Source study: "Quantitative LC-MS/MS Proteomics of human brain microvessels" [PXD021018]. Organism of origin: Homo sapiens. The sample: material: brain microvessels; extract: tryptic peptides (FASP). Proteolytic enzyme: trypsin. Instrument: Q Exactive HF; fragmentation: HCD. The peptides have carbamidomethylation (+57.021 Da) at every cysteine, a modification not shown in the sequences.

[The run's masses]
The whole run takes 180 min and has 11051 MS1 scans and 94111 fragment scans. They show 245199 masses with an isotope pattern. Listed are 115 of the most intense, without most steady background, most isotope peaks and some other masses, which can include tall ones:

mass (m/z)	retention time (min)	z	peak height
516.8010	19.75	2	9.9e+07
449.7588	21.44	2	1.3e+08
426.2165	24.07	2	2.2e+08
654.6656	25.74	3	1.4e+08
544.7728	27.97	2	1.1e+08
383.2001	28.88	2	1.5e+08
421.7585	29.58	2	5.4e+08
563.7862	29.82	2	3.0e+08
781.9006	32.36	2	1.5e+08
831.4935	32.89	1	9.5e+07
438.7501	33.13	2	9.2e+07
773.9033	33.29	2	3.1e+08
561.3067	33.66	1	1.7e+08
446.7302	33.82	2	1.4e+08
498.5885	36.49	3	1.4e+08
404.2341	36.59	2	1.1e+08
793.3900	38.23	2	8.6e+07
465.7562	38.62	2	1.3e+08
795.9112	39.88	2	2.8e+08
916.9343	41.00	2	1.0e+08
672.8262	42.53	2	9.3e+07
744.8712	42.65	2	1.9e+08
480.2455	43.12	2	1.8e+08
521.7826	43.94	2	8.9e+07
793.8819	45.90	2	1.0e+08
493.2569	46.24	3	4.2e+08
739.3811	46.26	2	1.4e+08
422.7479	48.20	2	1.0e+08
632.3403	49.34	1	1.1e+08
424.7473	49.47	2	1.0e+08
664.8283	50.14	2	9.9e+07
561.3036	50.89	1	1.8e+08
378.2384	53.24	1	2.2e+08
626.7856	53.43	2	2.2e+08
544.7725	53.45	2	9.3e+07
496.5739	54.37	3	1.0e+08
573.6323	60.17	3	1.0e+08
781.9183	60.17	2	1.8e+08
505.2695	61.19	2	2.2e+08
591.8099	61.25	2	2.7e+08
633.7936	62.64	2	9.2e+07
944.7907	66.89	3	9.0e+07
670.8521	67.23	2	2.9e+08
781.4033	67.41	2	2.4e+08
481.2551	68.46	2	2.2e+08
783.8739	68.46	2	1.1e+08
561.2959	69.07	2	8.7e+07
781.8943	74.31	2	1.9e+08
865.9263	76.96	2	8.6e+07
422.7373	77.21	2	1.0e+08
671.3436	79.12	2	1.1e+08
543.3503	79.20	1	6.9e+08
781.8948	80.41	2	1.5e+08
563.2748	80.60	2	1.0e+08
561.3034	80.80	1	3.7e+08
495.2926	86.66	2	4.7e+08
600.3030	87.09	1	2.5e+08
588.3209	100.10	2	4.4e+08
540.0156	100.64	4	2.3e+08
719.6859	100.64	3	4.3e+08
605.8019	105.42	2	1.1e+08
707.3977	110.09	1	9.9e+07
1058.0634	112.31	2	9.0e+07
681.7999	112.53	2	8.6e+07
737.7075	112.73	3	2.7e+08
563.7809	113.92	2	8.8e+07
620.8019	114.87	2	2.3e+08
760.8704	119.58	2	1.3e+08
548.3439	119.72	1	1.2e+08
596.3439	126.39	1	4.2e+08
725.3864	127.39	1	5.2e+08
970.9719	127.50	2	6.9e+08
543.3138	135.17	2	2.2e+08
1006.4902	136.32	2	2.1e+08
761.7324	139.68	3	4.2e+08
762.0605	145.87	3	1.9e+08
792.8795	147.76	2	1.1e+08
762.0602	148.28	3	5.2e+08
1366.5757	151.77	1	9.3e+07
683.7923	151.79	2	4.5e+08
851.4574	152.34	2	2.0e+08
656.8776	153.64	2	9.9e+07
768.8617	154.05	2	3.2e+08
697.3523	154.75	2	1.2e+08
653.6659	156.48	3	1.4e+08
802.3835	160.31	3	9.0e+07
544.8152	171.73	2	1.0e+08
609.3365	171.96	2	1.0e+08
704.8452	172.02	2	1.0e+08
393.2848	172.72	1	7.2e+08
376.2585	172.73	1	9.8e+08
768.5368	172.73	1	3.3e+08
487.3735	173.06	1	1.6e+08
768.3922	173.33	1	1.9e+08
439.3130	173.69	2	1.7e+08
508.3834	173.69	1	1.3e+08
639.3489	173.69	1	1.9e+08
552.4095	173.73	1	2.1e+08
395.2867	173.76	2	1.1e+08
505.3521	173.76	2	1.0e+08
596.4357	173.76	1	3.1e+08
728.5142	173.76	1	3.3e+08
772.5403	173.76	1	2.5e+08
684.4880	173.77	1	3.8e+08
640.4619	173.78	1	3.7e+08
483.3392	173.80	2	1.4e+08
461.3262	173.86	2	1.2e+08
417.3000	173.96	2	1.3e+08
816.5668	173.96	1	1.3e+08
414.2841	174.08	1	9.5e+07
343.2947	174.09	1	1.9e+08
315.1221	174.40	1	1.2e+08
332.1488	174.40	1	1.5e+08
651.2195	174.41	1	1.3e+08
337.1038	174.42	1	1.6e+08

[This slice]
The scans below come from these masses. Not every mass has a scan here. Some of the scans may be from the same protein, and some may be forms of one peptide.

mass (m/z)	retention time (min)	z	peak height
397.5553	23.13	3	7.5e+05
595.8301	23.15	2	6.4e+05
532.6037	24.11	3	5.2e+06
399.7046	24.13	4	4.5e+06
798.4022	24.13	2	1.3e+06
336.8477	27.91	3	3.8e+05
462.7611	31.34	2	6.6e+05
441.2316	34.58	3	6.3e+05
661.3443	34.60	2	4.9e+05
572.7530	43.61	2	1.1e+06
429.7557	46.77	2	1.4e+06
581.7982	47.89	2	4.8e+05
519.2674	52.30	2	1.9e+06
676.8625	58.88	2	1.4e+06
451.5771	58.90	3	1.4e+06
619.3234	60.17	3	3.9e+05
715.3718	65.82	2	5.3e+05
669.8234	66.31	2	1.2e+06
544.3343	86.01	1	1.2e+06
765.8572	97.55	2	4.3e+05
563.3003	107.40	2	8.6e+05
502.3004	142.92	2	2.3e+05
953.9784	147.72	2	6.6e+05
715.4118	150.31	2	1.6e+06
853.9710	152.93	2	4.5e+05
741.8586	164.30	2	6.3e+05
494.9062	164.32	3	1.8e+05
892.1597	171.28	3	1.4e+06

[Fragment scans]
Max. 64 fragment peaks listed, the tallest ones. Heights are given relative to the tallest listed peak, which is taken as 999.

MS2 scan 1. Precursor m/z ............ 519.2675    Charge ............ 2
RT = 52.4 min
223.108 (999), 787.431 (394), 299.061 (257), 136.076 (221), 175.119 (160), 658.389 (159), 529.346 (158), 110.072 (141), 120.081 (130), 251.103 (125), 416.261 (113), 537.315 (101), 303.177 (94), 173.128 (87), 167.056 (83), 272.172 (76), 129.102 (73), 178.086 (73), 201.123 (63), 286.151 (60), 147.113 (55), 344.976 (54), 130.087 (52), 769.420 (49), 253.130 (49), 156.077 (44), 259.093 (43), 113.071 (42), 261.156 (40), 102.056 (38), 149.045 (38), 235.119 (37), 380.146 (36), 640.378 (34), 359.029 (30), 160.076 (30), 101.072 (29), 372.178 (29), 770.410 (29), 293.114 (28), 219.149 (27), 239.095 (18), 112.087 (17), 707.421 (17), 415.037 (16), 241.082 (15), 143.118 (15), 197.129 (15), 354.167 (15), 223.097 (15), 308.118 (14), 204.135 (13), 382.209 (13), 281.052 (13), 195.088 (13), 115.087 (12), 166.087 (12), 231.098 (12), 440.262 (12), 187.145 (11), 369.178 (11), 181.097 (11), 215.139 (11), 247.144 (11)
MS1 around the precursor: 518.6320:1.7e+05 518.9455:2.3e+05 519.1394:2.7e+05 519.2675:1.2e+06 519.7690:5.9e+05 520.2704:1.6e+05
Assignment: SYEELLQR
How sure: near certain
Protein: Inter-alpha-trypsin inhibitor heavy chain H5 (ITIH5, Q86UX2)
Marked peaks: 223.108 a(2) | 787.431 y(6) | 136.076 imm. Y | 175.119 y(1) | 658.389 y(5) | 529.346 y(4) | 251.103 b(2) | 416.261 y(3) | 303.177 y(2) | 286.151 y(2)-NH3 | 769.420 y(6)-H2O | 259.093 int EE | 102.056 imm. E | 380.146 b(3) | 640.378 y(5)-H2O | 101.072 imm. Q | 372.178 int EEL | 770.410 y(6)-NH3 | 293.114 int YE | 112.087 imm. R-NH3 | 241.082 int EE-H2O | 354.167 int EEL-H2O | 231.098 int EE-CO

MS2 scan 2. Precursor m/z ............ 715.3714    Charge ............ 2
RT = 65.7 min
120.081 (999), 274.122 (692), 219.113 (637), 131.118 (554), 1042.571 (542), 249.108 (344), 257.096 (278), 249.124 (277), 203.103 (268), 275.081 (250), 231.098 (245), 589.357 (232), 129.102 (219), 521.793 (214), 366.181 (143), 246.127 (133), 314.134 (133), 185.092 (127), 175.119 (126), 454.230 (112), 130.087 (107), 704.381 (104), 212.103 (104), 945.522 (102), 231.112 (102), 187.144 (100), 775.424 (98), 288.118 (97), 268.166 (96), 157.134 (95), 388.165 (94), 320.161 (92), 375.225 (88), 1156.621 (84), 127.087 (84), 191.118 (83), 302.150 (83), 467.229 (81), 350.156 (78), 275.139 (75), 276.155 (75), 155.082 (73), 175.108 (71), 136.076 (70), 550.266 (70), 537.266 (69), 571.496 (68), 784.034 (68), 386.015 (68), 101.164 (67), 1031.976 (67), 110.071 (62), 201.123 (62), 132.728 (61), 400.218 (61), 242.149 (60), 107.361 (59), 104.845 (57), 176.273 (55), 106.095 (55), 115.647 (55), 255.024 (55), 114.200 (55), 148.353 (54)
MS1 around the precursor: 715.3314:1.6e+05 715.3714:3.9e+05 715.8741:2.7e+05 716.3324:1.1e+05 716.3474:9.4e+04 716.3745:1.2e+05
Assignment: LCNPGLADTIVEK
How sure: near certain
Protein: Glycogen phosphorylase, brain form (PYGB, P11216)
Marked peaks: 274.122 b(2) | 1042.571 y(10) | 589.357 y(5) | 129.102 y(1)-H2O | 521.793 y(10)++ | 246.127 a(2) | 454.230 int PGLAD | 130.087 y(1)-NH3 | 704.381 y(6) | 945.522 y(9) | 775.424 y(7) | 288.118 int ADT | 268.166 int PGL | 388.165 b(3) | 375.225 y(3) | 1156.621 y(11) | 276.155 y(2) | 242.149 int GLA

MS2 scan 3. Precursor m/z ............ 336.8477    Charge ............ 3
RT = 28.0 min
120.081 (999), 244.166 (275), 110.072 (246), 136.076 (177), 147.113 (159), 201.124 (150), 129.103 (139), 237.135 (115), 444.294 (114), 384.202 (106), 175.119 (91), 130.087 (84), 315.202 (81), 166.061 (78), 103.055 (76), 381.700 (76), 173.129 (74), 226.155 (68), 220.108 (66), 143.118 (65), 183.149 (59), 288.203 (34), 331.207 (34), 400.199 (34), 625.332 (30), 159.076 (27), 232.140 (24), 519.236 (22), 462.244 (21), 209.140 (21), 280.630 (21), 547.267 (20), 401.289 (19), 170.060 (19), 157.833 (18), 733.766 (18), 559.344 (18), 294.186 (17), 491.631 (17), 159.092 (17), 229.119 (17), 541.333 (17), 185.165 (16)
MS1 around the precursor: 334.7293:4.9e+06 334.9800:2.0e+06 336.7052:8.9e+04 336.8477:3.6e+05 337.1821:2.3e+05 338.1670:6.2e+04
Assignment: FVHYFAPK
How sure: near certain
Protein: Inter-alpha-trypsin inhibitor heavy chain H5 (ITIH5, Q86UX2)
Marked peaks: 120.081 imm. F | 244.166 y(2) | 110.072 imm. H | 136.076 imm. Y | 147.113 y(1) | 129.103 y(1)-H2O | 237.135 int VH | 384.202 b(3) | 130.087 y(1)-NH3 | 315.202 y(3) | 381.700 y(6)++ | 226.155 y(2)-H2O | 400.199 int VHY | 625.332 y(5) | 519.236 int HYFA | 209.140 int VH-CO | 547.267 b(4)

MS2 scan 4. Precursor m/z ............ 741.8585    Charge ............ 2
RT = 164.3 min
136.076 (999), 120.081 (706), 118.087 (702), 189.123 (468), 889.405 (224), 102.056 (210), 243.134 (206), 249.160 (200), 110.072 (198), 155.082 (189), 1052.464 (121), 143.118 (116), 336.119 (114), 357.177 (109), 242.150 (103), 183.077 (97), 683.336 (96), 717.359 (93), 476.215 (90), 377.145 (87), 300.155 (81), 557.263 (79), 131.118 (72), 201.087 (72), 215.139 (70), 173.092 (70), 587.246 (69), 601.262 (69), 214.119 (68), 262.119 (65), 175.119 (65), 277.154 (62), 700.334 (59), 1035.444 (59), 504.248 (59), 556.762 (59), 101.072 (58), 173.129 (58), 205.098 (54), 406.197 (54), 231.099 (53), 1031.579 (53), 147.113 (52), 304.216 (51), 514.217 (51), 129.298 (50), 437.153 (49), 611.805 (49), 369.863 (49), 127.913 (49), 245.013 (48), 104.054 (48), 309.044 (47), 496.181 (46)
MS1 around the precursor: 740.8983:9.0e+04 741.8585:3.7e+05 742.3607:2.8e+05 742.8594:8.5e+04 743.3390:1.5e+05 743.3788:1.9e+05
Assignment: LQDFNVGDYIEAV
How sure: near certain
Protein: Glycogen phosphorylase, brain form (PYGB, P11216)
Marked peaks: 136.076 imm. Y | 120.081 imm. F | 118.087 y(1) | 189.123 y(2) | 889.405 b(8) | 102.056 imm. E | 243.134 int IE | 249.160 int YI-CO | 1052.464 b(9) | 336.119 int GDY | 357.177 b(3) | 242.150 b(2) | 183.077 int EA-H2O | 717.359 b(6) | 476.215 int DFNV | 377.145 int DFN | 300.155 y(3)-H2O | 201.087 int EA | 215.139 int IE-CO | 173.092 int EA-CO | 601.262 b(5)-NH3 | 214.119 int NV | 262.119 int FN | 277.154 int YI | 700.334 b(6)-NH3 | 1035.444 b(9)-NH3 | 504.248 b(4) | 101.072 imm. Q | 406.197 int YIE

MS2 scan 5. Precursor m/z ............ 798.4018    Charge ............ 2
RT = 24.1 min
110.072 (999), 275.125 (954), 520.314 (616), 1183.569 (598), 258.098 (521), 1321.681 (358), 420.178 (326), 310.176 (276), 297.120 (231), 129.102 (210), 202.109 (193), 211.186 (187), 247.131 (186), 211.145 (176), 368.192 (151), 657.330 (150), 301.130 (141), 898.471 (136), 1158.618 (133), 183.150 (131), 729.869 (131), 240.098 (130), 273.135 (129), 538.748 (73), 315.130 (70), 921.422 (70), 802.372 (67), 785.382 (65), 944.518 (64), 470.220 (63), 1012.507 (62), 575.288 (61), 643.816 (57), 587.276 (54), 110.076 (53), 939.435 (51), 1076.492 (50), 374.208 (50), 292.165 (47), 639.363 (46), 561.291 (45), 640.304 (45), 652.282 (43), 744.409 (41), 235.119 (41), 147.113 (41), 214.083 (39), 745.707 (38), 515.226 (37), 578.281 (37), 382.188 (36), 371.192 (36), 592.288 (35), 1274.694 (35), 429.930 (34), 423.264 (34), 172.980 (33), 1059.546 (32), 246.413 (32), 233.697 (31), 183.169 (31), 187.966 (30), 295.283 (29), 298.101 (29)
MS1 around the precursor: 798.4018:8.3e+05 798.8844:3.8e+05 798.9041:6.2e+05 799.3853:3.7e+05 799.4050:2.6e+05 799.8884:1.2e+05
Assignment: HHYVDSISHPLYK
How sure: near certain
Protein: Norrin (NDP, Q00604)
Marked peaks: 110.072 imm. H | 275.125 b(2) | 520.314 y(4) | 1321.681 y(11) | 420.178 b(3)-H2O | 310.176 y(2) | 129.102 y(1)-H2O | 247.131 a(2) | 211.145 int PL | 301.130 int HY | 1158.618 y(10) | 183.150 int PL-CO | 729.869 y(12)++ | 273.135 int HY-CO | 538.748 b(9)++ | 921.422 b(8)-H2O | 944.518 y(8) | 470.220 b(8)++ | 643.816 b(11)++ | 587.276 b(10)++ | 939.435 b(8) | 1076.492 b(9) | 374.208 int PLY | 292.165 y(2)-H2O | 652.282 b(5) | 744.409 y(6) | 235.119 int HP | 147.113 y(1) | 515.226 int HYVD | 423.264 y(3) | 1059.546 y(9)

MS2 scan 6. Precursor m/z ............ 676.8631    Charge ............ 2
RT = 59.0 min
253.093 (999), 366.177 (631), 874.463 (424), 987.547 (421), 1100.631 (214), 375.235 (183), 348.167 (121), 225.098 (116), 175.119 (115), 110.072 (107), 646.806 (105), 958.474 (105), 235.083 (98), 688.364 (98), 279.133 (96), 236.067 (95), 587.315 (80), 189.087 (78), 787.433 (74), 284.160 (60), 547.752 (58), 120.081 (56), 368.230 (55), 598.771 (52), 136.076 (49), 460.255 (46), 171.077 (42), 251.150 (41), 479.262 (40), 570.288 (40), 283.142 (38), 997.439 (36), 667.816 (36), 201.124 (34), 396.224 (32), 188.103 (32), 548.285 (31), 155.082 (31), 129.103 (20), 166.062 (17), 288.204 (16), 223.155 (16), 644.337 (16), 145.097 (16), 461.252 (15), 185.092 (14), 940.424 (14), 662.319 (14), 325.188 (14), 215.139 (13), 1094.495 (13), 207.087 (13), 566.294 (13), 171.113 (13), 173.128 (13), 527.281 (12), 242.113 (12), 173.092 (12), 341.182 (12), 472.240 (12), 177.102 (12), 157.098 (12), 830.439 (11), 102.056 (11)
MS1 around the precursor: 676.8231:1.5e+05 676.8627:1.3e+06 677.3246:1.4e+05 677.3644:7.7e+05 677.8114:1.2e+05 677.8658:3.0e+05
Assignment: DHLISVTPDSIR
How sure: near certain
Protein: Inter-alpha-trypsin inhibitor heavy chain H5 (ITIH5, Q86UX2)
Marked peaks: 253.093 b(2) | 366.177 b(3) | 874.463 y(8) | 987.547 y(9) | 1100.631 y(10) | 375.235 y(3) | 348.167 b(3)-H2O | 225.098 a(2) | 175.119 y(1) | 110.072 imm. H | 235.083 b(2)-H2O | 688.364 y(6) | 587.315 y(5) | 787.433 y(7) | 251.150 int HL | 479.262 b(4) | 570.288 y(5)-NH3 | 201.124 int IS | 548.285 b(5)-H2O | 288.204 y(2) | 223.155 int HL-CO | 461.252 b(4)-H2O | 566.294 b(5) | 173.128 int IS-CO

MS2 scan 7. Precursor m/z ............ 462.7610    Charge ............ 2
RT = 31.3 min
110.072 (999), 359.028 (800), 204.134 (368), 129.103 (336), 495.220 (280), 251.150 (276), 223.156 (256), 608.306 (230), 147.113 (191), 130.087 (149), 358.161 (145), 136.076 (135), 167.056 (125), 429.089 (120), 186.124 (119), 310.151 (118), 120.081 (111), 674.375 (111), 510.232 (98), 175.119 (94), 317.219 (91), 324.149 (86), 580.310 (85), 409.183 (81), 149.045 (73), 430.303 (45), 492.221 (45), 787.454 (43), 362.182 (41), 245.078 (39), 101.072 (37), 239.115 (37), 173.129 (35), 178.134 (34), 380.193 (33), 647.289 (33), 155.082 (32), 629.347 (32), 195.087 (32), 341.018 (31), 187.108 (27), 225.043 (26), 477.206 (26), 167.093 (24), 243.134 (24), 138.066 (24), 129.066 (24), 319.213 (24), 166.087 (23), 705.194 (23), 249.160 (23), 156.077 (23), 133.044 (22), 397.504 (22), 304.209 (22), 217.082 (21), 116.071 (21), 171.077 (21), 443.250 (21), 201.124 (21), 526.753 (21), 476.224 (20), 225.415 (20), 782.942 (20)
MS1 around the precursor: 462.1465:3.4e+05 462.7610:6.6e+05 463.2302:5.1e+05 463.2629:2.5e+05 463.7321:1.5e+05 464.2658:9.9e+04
Assignment: HLEDILGK
How sure: near certain
Protein: SUN domain-containing protein 1 (SUN1, O94901)
Marked peaks: 110.072 imm. H | 204.134 y(2) | 129.103 y(1)-H2O | 495.220 b(4) | 251.150 b(2) | 223.156 a(2) | 608.306 b(5) | 147.113 y(1) | 130.087 y(1)-NH3 | 358.161 int LED | 186.124 y(2)-H2O | 674.375 y(6) | 317.219 y(3) | 580.310 a(5) | 430.303 y(4) | 787.454 y(7) | 362.182 b(3)-H2O | 245.078 int ED | 380.193 b(3) | 187.108 y(2)-NH3 | 477.206 b(4)-H2O | 243.134 int LE | 217.082 int ED-CO

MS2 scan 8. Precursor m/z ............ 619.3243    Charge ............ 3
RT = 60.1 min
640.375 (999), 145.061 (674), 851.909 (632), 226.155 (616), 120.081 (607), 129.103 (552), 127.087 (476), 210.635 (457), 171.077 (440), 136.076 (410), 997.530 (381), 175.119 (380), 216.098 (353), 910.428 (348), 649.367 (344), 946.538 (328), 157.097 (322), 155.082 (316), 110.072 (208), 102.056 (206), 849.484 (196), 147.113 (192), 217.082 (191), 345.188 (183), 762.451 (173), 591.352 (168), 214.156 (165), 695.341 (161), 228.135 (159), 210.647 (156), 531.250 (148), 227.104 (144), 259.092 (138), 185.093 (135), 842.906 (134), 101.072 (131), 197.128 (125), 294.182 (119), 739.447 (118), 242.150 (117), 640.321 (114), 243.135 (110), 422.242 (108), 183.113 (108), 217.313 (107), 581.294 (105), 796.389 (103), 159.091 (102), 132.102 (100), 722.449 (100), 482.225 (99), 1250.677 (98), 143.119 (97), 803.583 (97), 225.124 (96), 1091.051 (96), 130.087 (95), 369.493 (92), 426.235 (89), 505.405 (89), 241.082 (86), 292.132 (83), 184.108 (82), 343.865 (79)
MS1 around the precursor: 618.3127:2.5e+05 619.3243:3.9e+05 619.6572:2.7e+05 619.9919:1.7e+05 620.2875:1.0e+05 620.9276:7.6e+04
Assignment: SGAPKPEENPSLNIQFK
How sure: near certain
Protein: AP-3 complex subunit mu-1 (AP3M1, Q9Y2T2)
Marked peaks: 145.061 b(2) | 120.081 imm. F | 129.103 y(1)-H2O | 216.098 b(3) | 910.428 b(9) | 649.367 y(5) | 946.538 y(8) | 102.056 imm. E | 849.484 y(7) | 147.113 y(1) | 762.451 y(6) | 695.341 int PKPEEN | 101.072 imm. Q | 294.182 y(2) | 422.242 y(3) | 581.294 int PKPEE | 796.389 b(8) | 130.087 y(1)-NH3

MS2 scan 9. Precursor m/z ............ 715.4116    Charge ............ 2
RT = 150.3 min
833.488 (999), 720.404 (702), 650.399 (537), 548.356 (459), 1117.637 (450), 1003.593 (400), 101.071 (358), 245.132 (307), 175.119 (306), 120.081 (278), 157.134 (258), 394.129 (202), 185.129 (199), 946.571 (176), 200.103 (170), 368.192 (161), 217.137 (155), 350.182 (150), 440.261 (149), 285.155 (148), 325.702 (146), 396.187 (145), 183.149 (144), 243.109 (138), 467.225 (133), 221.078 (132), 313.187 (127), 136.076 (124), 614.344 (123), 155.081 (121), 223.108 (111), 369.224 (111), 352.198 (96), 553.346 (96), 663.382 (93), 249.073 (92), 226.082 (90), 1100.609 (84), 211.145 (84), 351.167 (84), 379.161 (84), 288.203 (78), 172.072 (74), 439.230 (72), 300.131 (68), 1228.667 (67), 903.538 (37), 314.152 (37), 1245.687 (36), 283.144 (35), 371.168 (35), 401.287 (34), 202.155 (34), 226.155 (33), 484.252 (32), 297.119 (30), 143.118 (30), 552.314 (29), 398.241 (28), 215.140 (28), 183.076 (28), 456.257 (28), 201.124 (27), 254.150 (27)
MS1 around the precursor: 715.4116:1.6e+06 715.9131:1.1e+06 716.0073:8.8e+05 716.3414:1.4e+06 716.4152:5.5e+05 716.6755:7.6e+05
Assignment: IAQNGILGDFIIR
How sure: near certain
Protein: Inter-alpha-trypsin inhibitor heavy chain H5 (ITIH5, Q86UX2)
Marked peaks: 833.488 y(7) | 720.404 y(6) | 548.356 y(4) | 1117.637 y(10) | 1003.593 y(9) | 101.071 imm. Q | 175.119 y(1) | 120.081 imm. F | 157.134 a(2) | 185.129 b(2) | 946.571 y(8) | 200.103 int AQ | 285.155 int NGI | 243.109 int QN | 467.225 b(5)-NH3 | 313.187 b(3) | 614.344 y(11)-H2O++ | 663.382 y(5) | 1100.609 y(10)-NH3 | 288.203 y(2) | 172.072 int NG | 300.131 int QNG | 1228.667 y(11)-NH3 | 1245.687 y(11) | 371.168 int AQNG | 401.287 y(3) | 484.252 b(5) | 398.241 int NGIL | 456.257 a(5)

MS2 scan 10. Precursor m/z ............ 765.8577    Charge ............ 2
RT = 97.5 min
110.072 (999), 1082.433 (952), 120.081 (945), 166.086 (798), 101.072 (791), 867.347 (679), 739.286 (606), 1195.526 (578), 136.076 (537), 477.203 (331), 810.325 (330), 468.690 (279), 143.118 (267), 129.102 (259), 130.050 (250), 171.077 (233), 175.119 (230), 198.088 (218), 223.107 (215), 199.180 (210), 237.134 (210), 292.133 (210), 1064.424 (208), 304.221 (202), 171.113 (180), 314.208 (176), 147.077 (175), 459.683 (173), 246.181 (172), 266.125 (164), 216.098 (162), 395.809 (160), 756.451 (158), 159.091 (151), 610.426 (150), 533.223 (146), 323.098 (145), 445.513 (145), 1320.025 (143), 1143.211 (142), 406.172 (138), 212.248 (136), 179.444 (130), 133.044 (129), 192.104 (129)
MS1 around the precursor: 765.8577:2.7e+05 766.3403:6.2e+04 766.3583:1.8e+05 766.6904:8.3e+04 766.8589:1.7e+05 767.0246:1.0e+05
Assignment: VHEEEDAGSQLIGF
How sure: near certain
Protein: Inter-alpha-trypsin inhibitor heavy chain H5 (ITIH5, Q86UX2)
Marked peaks: 110.072 imm. H | 1082.433 b(10) | 120.081 imm. F | 166.086 y(1) | 101.072 imm. Q | 867.347 b(8) | 739.286 b(6) | 1195.526 b(11) | 477.203 b(4)-H2O | 810.325 b(7) | 468.690 b(9)-H2O++ | 143.118 int IG-CO | 198.088 int SQ-H2O | 223.107 y(2) | 237.134 b(2) | 1064.424 b(10)-H2O | 171.113 int IG | 216.098 int SQ

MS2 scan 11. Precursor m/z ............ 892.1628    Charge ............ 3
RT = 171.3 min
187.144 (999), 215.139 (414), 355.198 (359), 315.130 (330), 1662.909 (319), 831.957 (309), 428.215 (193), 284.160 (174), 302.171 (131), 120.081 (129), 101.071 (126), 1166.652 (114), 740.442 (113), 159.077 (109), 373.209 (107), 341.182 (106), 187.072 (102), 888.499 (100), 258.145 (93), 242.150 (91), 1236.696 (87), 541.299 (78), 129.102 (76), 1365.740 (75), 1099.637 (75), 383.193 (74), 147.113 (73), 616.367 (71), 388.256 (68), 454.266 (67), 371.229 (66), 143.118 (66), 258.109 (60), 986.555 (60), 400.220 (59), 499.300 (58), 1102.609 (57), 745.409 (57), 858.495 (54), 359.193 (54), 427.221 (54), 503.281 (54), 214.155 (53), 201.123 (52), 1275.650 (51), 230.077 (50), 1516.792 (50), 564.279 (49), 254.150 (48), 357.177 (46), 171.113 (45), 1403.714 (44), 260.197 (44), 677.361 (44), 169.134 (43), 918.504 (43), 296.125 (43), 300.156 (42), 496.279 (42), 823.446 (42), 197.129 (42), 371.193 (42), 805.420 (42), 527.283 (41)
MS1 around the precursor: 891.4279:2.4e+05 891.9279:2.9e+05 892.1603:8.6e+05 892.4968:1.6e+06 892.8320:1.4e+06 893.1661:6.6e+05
Assignment: TISAVGEQLLPTVEHLQLELDQLK
How sure: near certain
Protein: SUN domain-containing protein 1 (SUN1, O94901)
Marked peaks: 187.144 a(2) | 215.139 b(2) | 355.198 b(4)-H2O | 315.130 int GEQ | 1662.909 y(14) | 831.957 y(14)++ | 428.215 int GEQL | 284.160 b(3)-H2O | 302.171 b(3) | 101.071 imm. Q | 159.077 int SA | 373.209 b(4) | 187.072 int GE | 888.499 y(15)++ | 258.145 int SAV | 242.150 int QL | 1236.696 y(10) | 129.102 y(1)-H2O | 1365.740 y(11) | 1099.637 y(9) | 147.113 y(1) | 616.367 y(5) | 388.256 y(3) | 454.266 b(5)-H2O | 371.229 y(3)-NH3 | 143.118 int AV-CO | 258.109 int EQ | 986.555 y(8) | 745.409 y(6) | 858.495 y(7) | 427.221 int PTVE | 503.281 y(4) | 214.155 int QL-CO | 201.123 int IS | 564.279 int PTVEH | 357.177 int LDQ | 171.113 int AV | 260.197 y(2) | 677.361 int PTVEHL | 823.446 y(14)-NH3++ | 197.129 b(2)-H2O | 371.193 int EQL

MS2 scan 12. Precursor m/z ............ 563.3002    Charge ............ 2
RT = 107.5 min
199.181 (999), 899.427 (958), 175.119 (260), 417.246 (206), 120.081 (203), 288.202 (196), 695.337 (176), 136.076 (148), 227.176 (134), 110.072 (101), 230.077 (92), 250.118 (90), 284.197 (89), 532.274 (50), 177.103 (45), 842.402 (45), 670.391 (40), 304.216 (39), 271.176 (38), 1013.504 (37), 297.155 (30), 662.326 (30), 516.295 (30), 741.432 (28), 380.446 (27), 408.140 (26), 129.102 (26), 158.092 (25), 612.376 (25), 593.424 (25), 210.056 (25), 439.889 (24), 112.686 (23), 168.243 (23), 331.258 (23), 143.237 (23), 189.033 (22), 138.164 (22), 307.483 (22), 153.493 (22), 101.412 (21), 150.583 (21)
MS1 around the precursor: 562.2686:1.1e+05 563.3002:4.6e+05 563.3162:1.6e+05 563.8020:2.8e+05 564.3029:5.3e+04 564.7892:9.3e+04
Assignment: LIGFYDEIR
How sure: near certain
Protein: Inter-alpha-trypsin inhibitor heavy chain H5 (ITIH5, Q86UX2)
Marked peaks: 199.181 a(2) | 899.427 y(7) | 175.119 y(1) | 417.246 y(3) | 120.081 imm. F | 288.202 y(2) | 695.337 y(5) | 136.076 imm. Y | 227.176 b(2) | 284.197 b(3) | 532.274 y(4) | 842.402 y(6) | 271.176 y(2)-NH3 | 408.140 int YDE | 158.092 y(1)-NH3

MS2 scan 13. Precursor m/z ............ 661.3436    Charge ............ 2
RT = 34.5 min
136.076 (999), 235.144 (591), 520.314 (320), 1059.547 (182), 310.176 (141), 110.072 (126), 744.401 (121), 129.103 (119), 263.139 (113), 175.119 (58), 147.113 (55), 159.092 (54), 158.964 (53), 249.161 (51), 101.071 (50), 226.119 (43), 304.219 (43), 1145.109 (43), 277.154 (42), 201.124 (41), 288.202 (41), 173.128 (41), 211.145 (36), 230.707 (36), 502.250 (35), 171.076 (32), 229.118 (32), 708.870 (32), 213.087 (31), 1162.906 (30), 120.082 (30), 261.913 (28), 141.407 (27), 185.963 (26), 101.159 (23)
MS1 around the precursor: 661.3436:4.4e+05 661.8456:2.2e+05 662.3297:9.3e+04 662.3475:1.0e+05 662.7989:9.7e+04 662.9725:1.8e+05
Against scan 5, the neutral mass is about 274.12 Da lighter. The peaks in common include scan 5's y(1), y(2), y(4), y(6) and y(9).
Assignment: YVDSISHPLYK
How sure: near certain
Protein: Norrin (NDP, Q00604)
Marked peaks: 136.076 imm. Y | 235.144 a(2) | 520.314 y(4) | 1059.547 y(9) | 310.176 y(2) | 110.072 imm. H | 744.401 y(6) | 129.103 y(1)-H2O | 263.139 b(2) | 147.113 y(1) | 249.161 int LY-CO | 277.154 int LY | 201.124 int SI | 173.128 int SI-CO | 211.145 int PL

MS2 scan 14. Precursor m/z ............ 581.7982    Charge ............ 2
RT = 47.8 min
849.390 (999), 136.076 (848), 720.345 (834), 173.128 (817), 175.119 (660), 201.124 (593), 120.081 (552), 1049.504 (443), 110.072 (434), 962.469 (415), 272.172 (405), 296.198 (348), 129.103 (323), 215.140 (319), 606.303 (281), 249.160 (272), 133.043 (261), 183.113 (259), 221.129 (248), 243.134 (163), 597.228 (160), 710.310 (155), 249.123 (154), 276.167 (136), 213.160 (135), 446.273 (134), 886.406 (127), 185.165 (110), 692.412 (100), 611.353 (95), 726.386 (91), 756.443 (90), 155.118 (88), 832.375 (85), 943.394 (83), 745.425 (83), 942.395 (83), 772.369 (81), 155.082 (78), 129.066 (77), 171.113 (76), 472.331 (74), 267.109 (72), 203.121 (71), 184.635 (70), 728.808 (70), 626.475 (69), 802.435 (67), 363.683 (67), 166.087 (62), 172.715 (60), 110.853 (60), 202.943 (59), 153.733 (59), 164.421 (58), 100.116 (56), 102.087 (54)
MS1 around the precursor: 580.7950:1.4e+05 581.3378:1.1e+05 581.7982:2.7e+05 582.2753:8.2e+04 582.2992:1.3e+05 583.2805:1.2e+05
Assignment: LSLENCGLTR
How sure: near certain
Protein: Inter-alpha-trypsin inhibitor heavy chain H5 (ITIH5, Q86UX2)
Marked peaks: 849.390 y(7) | 720.345 y(6) | 173.128 a(2) | 175.119 y(1) | 201.124 b(2) | 1049.504 y(9) | 962.469 y(8) | 296.198 b(3)-H2O | 215.140 int LT | 606.303 y(5) | 133.043 imm. C(cam) | 183.113 b(2)-H2O | 243.134 int LE | 276.167 y(2) | 446.273 y(4) | 171.113 int GL

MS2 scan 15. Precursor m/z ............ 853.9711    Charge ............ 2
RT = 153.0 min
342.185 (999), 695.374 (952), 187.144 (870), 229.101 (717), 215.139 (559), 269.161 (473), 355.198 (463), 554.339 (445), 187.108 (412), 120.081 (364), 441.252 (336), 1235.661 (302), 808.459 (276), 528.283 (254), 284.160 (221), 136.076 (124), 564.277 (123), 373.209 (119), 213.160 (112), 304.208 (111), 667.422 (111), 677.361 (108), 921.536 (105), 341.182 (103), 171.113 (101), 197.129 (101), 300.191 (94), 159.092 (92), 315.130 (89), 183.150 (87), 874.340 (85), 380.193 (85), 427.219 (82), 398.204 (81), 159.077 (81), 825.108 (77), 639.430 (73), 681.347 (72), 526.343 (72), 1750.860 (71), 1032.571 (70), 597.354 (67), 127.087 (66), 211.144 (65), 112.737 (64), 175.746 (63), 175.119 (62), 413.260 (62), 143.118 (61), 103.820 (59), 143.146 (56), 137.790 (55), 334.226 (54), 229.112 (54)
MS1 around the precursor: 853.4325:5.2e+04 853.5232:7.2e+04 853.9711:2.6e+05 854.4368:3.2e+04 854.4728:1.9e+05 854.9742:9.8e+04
Relative to scan 11, this peptide measures about 967.54 Da lighter. Shared peaks include scan 11's b(2) and b(4). Shifted by that mass: scan 11's y(10) to 269.161 (y(2) here), y(11) to 398.204 (y(3) here), y(14) to 695.374 (y(6) here).
Assignment: TISAVGEQLLPTVEHL
How sure: near certain
Protein: SUN domain-containing protein 1 (SUN1, O94901)
Marked peaks: 695.374 y(6) | 187.144 a(2) | 215.139 b(2) | 269.161 y(2) | 355.198 b(4)-H2O | 1235.661 y(11) | 808.459 y(7) | 284.160 b(3)-H2O | 564.277 int PTVEH | 373.209 b(4) | 677.361 y(6)-H2O | 921.536 y(8) | 171.113 int AV | 197.129 b(2)-H2O | 315.130 int GEQ | 183.150 int LP-CO | 380.193 y(3)-H2O | 427.219 int PTVE | 398.204 y(3) | 159.077 int SA | 1032.571 y(9)-NH3 | 211.144 int LP | 143.118 int AV-CO

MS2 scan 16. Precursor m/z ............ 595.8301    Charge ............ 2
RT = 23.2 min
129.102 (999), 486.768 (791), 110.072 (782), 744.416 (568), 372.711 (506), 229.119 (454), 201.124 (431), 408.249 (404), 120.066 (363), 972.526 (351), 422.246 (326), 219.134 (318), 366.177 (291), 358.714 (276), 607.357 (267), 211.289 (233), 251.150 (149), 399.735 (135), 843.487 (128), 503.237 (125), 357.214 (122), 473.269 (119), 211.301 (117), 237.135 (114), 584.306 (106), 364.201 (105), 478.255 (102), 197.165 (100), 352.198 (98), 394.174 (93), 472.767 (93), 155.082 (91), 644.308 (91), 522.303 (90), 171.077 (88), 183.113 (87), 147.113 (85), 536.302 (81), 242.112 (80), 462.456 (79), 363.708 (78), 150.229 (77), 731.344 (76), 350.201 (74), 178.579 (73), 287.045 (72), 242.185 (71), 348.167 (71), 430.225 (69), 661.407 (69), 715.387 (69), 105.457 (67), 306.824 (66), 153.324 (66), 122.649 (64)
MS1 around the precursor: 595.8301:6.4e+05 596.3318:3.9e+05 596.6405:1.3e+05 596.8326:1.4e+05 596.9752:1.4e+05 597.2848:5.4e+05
Assignment: KLDHLHVEVT
How sure: near certain
Protein: Inter-alpha-trypsin inhibitor heavy chain H5 (ITIH5, Q86UX2)
Marked peaks: 486.768 b(8)++ | 110.072 imm. H | 744.416 b(6) | 372.711 b(6)++ | 229.119 int LD | 201.124 y(2)-H2O | 120.066 y(1) | 972.526 b(8) | 422.246 b(7)++ | 219.134 y(2) | 366.177 int LDH | 607.357 b(5) | 251.150 int HL | 843.487 b(7) | 503.237 int DHLH | 357.214 b(3) | 237.135 int HV | 584.306 y(5) | 364.201 b(6)-NH3++ | 478.255 b(8)-NH3++ | 536.302 b(9)++ | 363.708 b(6)-H2O++ | 242.185 b(2)

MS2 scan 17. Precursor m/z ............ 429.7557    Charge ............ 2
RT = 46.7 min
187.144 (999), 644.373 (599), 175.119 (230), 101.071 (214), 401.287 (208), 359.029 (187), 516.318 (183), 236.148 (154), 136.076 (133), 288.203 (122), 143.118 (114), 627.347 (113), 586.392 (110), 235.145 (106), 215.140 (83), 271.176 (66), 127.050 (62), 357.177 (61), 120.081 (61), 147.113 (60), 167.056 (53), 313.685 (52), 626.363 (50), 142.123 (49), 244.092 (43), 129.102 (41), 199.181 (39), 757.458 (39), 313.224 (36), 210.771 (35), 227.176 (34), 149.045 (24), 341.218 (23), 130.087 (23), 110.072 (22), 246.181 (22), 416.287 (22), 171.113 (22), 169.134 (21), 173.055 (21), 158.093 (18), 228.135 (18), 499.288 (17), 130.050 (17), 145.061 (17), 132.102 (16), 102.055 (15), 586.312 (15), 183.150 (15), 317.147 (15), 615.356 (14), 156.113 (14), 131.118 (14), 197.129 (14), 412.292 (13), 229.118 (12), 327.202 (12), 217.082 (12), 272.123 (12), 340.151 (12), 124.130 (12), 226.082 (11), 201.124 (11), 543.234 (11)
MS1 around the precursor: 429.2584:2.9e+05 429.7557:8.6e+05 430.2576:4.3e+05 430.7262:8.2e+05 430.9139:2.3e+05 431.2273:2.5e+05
Assignment: TLQDIIR
How sure: near certain
Protein: Glycogen phosphorylase, brain form (PYGB, P11216) (or a close relative)
Marked peaks: 187.144 a(2) | 644.373 y(5) | 175.119 y(1) | 101.071 imm. Q | 401.287 y(3) | 516.318 y(4) | 288.203 y(2) | 627.347 y(5)-NH3 | 215.140 b(2) | 271.176 y(2)-NH3 | 357.177 int LQD | 313.685 y(5)-H2O++ | 626.363 y(5)-H2O | 244.092 int QD | 199.181 int II-CO | 757.458 y(6) | 227.176 int II | 158.093 y(1)-NH3 | 499.288 y(4)-NH3 | 197.129 b(2)-H2O | 229.118 int DI | 201.124 int DI-CO

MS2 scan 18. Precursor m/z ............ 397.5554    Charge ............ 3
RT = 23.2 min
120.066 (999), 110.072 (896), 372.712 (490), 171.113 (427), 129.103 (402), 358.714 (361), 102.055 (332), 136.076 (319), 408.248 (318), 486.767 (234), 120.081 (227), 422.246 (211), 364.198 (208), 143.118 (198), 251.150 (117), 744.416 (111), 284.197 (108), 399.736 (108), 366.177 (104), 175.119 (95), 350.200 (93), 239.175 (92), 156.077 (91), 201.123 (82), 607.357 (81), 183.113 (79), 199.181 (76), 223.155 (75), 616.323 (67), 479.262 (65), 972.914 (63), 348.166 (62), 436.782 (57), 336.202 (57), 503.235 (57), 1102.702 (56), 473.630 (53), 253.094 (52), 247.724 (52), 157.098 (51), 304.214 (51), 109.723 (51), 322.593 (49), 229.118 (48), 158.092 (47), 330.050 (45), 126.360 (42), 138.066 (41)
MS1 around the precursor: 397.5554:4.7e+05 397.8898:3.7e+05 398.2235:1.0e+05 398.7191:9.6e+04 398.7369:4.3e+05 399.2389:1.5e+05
Same neutral mass as scan 16, in a different charge state and at about the same time. Shared peaks include that scan's b(5), b(6), b(6)++, b(7)++, b(8)++ and y(1).
Assignment: KLDHLHVEVT
How sure: near certain
Protein: Inter-alpha-trypsin inhibitor heavy chain H5 (ITIH5, Q86UX2)
Marked peaks: 120.066 y(1) | 110.072 imm. H | 372.712 b(6)++ | 102.055 y(1)-H2O | 486.767 b(8)++ | 422.246 b(7)++ | 364.198 b(6)-NH3++ | 251.150 int HL | 744.416 b(6) | 366.177 int LDH | 201.123 y(2)-H2O | 607.357 b(5) | 223.155 int HL-CO | 479.262 int LDHL | 503.235 int DHLH | 253.094 int DH | 229.118 int LD

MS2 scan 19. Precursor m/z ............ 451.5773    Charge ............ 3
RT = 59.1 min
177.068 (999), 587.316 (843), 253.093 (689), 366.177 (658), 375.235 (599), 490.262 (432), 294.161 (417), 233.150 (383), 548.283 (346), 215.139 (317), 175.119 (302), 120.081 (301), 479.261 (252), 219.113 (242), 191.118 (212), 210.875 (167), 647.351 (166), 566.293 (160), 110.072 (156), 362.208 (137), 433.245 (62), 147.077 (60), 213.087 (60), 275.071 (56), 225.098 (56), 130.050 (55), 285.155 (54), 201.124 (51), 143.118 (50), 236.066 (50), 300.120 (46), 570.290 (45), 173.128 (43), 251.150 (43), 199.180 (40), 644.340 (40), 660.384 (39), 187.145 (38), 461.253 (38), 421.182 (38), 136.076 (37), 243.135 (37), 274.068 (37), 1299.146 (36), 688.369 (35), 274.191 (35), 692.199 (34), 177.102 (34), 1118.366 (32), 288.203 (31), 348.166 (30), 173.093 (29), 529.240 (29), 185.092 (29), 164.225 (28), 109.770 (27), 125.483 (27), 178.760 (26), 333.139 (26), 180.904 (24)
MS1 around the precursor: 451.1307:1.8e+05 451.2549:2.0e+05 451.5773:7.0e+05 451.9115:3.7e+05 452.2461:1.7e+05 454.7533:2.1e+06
The same neutral mass as scan 6, in a different charge state and at about the same time. Shared peaks include scan 6's b(3), b(4), b(5), y(1), y(2), y(3), y(5) and y(6).
Assignment: DHLISVTPDSIR
How sure: near certain
Protein: Inter-alpha-trypsin inhibitor heavy chain H5 (ITIH5, Q86UX2)
Marked peaks: 587.316 y(5) | 253.093 b(2) | 366.177 b(3) | 375.235 y(3) | 490.262 y(4) | 294.161 y(5)++ | 548.283 b(5)-H2O | 175.119 y(1) | 479.261 b(4) | 647.351 b(6)-H2O | 566.293 b(5) | 110.072 imm. H | 213.087 int PD | 225.098 a(2) | 285.155 y(5)-H2O++ | 201.124 int IS | 300.120 int PDS | 570.290 y(5)-NH3 | 173.128 int IS-CO | 251.150 int HL | 461.253 b(4)-H2O | 688.369 y(6) | 288.203 y(2) | 348.166 b(3)-H2O | 185.092 int PD-CO

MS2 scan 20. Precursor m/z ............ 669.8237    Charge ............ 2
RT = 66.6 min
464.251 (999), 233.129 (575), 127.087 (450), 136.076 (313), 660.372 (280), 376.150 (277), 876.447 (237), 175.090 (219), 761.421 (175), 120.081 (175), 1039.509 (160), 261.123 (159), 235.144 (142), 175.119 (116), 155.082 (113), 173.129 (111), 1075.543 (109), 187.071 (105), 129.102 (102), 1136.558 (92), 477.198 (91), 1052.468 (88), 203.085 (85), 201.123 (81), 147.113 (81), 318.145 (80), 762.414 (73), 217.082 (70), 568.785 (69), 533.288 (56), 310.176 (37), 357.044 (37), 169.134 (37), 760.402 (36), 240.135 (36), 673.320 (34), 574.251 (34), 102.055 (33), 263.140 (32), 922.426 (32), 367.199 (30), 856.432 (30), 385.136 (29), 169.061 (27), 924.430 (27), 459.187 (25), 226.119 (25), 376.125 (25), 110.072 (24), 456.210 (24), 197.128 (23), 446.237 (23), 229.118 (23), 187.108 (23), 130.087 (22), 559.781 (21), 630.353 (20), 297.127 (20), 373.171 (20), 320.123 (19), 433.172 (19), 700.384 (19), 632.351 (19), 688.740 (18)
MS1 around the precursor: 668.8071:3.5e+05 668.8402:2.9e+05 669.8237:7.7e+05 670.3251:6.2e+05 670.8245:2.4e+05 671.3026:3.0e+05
Assignment: AMPYDTPVPGYK
How sure: near certain
Protein: Glycogen phosphorylase, brain form (PYGB, P11216)
Marked peaks: 464.251 y(4) | 233.129 int PY-CO | 127.087 int PG-CO | 136.076 imm. Y | 660.372 y(6) | 376.150 int PYD | 876.447 y(8) | 175.090 a(2) | 761.421 y(7) | 1039.509 y(9) | 261.123 int PY | 155.082 int PG | 129.102 y(1)-H2O | 1136.558 y(10) | 477.198 int PYDT | 203.085 b(2) | 147.113 y(1) | 318.145 int PGY | 217.082 int DT | 568.785 y(10)++ | 310.176 y(2) | 169.134 int PV-CO | 673.320 int PYDTPV | 574.251 int PYDTP | 367.199 y(3) | 197.128 int PV | 446.237 y(4)-H2O | 130.087 y(1)-NH3 | 559.781 y(10)-H2O++

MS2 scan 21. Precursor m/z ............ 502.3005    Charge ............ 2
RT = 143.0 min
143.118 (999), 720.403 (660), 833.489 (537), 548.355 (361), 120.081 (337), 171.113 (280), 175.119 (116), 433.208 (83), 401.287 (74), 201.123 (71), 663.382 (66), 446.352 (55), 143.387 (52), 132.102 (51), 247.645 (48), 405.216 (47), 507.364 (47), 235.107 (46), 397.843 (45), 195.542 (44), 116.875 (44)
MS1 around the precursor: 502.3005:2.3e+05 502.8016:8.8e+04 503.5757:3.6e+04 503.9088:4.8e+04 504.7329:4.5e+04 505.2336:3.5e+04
Against scan 9, this peptide measures about 426.22 Da lighter. Recurring here: scan 9's y(1), y(3), y(4), y(5), y(6) and y(7).
Assignment: GILGDFIIR
How sure: near certain
Protein: Inter-alpha-trypsin inhibitor heavy chain H5 (ITIH5, Q86UX2)
Marked peaks: 143.118 a(2) | 720.403 y(6) | 833.489 y(7) | 548.355 y(4) | 120.081 imm. F | 171.113 b(2) | 175.119 y(1) | 433.208 int LGDF | 401.287 y(3) | 663.382 y(5)

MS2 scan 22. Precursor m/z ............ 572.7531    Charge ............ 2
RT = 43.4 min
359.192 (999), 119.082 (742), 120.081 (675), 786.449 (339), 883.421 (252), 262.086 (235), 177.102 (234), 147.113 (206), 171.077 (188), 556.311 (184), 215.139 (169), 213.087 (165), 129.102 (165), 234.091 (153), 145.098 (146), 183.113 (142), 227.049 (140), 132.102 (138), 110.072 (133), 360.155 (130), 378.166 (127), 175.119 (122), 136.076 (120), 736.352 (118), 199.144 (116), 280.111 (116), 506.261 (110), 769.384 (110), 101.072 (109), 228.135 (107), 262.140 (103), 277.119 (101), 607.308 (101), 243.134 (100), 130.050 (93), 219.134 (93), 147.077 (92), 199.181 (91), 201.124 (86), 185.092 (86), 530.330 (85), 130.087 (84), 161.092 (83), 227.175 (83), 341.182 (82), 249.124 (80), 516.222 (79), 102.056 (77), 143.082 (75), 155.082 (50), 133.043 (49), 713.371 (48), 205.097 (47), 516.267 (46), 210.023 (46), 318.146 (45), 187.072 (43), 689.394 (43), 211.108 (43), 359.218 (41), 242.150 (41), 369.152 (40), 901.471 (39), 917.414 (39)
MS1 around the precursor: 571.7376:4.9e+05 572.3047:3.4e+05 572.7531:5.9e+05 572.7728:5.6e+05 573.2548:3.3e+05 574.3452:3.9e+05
Assignment: TCFETFPDK
How sure: near certain
Protein: Glycogen phosphorylase, brain form (PYGB, P11216)
Marked peaks: 359.192 y(3) | 120.081 imm. F | 883.421 y(7) | 262.086 b(2) | 147.113 y(1) | 129.102 y(1)-H2O | 234.091 a(2) | 360.155 int FPD | 378.166 int FET | 736.352 y(6) | 506.261 y(4) | 262.140 y(2) | 607.308 y(5) | 130.087 y(1)-NH3 | 341.182 y(3)-H2O | 102.056 imm. E | 133.043 imm. C(cam)

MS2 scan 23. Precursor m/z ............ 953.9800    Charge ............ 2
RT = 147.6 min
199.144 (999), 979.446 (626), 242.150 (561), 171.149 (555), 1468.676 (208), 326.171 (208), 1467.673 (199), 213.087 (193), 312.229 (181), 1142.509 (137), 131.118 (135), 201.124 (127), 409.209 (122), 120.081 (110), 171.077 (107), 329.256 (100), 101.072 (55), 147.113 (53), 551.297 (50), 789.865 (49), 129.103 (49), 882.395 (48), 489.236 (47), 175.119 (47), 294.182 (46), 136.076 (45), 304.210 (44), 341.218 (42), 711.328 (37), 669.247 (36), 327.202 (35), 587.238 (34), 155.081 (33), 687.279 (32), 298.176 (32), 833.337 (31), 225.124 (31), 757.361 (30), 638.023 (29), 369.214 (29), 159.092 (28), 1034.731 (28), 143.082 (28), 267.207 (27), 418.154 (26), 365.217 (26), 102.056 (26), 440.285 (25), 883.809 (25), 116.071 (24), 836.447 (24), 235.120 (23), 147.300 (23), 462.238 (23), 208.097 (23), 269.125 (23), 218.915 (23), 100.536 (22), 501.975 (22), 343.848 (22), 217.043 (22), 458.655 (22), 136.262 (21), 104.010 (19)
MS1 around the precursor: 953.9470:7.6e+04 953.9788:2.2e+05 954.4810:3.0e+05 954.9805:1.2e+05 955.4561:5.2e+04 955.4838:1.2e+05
Assignment: VVIQPDIYPGNCWAFK
How sure: near certain
Protein: SUN domain-containing protein 1 (SUN1, O94901)
Marked peaks: 199.144 b(2) | 979.446 y(8) | 242.150 int IQ | 171.149 a(2) | 1468.676 y(12) isotope | 326.171 int PDI | 1467.673 y(12) | 213.087 int PD | 312.229 b(3) | 1142.509 y(9) | 120.081 imm. F | 101.072 imm. Q | 147.113 y(1) | 551.297 y(4) | 129.103 y(1)-H2O | 882.395 y(7) | 489.236 int PDIY | 294.182 y(2) | 136.076 imm. Y | 341.218 int VIQ | 711.328 y(5) | 155.081 int PG | 159.092 imm. W | 418.154 int CWA | 365.217 y(3) | 440.285 b(4) | 269.125 int PGN

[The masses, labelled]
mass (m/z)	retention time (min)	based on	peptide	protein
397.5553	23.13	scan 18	KLDHLHVEVT	ITIH5
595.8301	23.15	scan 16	KLDHLHVEVT	ITIH5
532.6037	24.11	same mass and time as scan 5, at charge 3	HHYVDSISHPLYK	NDP
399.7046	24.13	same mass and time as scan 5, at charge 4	HHYVDSISHPLYK	NDP
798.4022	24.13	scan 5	HHYVDSISHPLYK	NDP
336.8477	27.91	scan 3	FVHYFAPK	ITIH5
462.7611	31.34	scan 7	HLEDILGK	SUN1
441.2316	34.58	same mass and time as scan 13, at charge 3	YVDSISHPLYK	NDP
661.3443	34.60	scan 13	YVDSISHPLYK	NDP
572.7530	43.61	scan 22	TCFETFPDK	PYGB
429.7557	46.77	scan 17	TLQDIIR	PYGB (or a close relative)
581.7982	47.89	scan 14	LSLENCGLTR	ITIH5
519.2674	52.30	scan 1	SYEELLQR	ITIH5
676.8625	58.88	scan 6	DHLISVTPDSIR	ITIH5
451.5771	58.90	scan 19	DHLISVTPDSIR	ITIH5
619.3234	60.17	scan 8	SGAPKPEENPSLNIQFK	AP3M1
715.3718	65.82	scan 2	LCNPGLADTIVEK	PYGB
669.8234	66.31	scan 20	AMPYDTPVPGYK	PYGB
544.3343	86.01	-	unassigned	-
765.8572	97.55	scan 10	VHEEEDAGSQLIGF	ITIH5
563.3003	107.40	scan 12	LIGFYDEIR	ITIH5
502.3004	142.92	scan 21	GILGDFIIR	ITIH5
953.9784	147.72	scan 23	VVIQPDIYPGNCWAFK	SUN1
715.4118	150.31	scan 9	IAQNGILGDFIIR	ITIH5
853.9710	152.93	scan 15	TISAVGEQLLPTVEHL	SUN1
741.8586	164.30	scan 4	LQDFNVGDYIEAV	PYGB
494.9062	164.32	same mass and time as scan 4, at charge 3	LQDFNVGDYIEAV	PYGB
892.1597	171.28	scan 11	TISAVGEQLLPTVEHLQLELDQLK	SUN1

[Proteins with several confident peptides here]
- Scans 1, 3, 6, 9, 10, 12, 14, 16, 18, 19 and 21: 9 peptides of Inter-alpha-trypsin inhibitor heavy chain H5 (ITIH5, Q86UX2). These scans cover residues 158-165, 249-261, 280-287, 345-356, 450-459, 461-479 and 522-531 of its 942 residues.
- Scans 2, 4, 17, 20 and 22: 5 peptides of Glycogen phosphorylase, brain form (PYGB, P11216). These scans cover residues 224-235, 255-267, 304-310, 325-333 and 495-507 of its 843 residues. 1 of the peptides could also come from a close relative.
- Scans 5 and 13: 2 peptides of Norrin (NDP, Q00604). These scans cover residues 42-54 of its 133 residues.
- Scans 7, 11, 15 and 23: 4 peptides of SUN domain-containing protein 1 (SUN1, O94901). These scans cover residues 437-444, 463-486 and 657-672 of its 785 residues.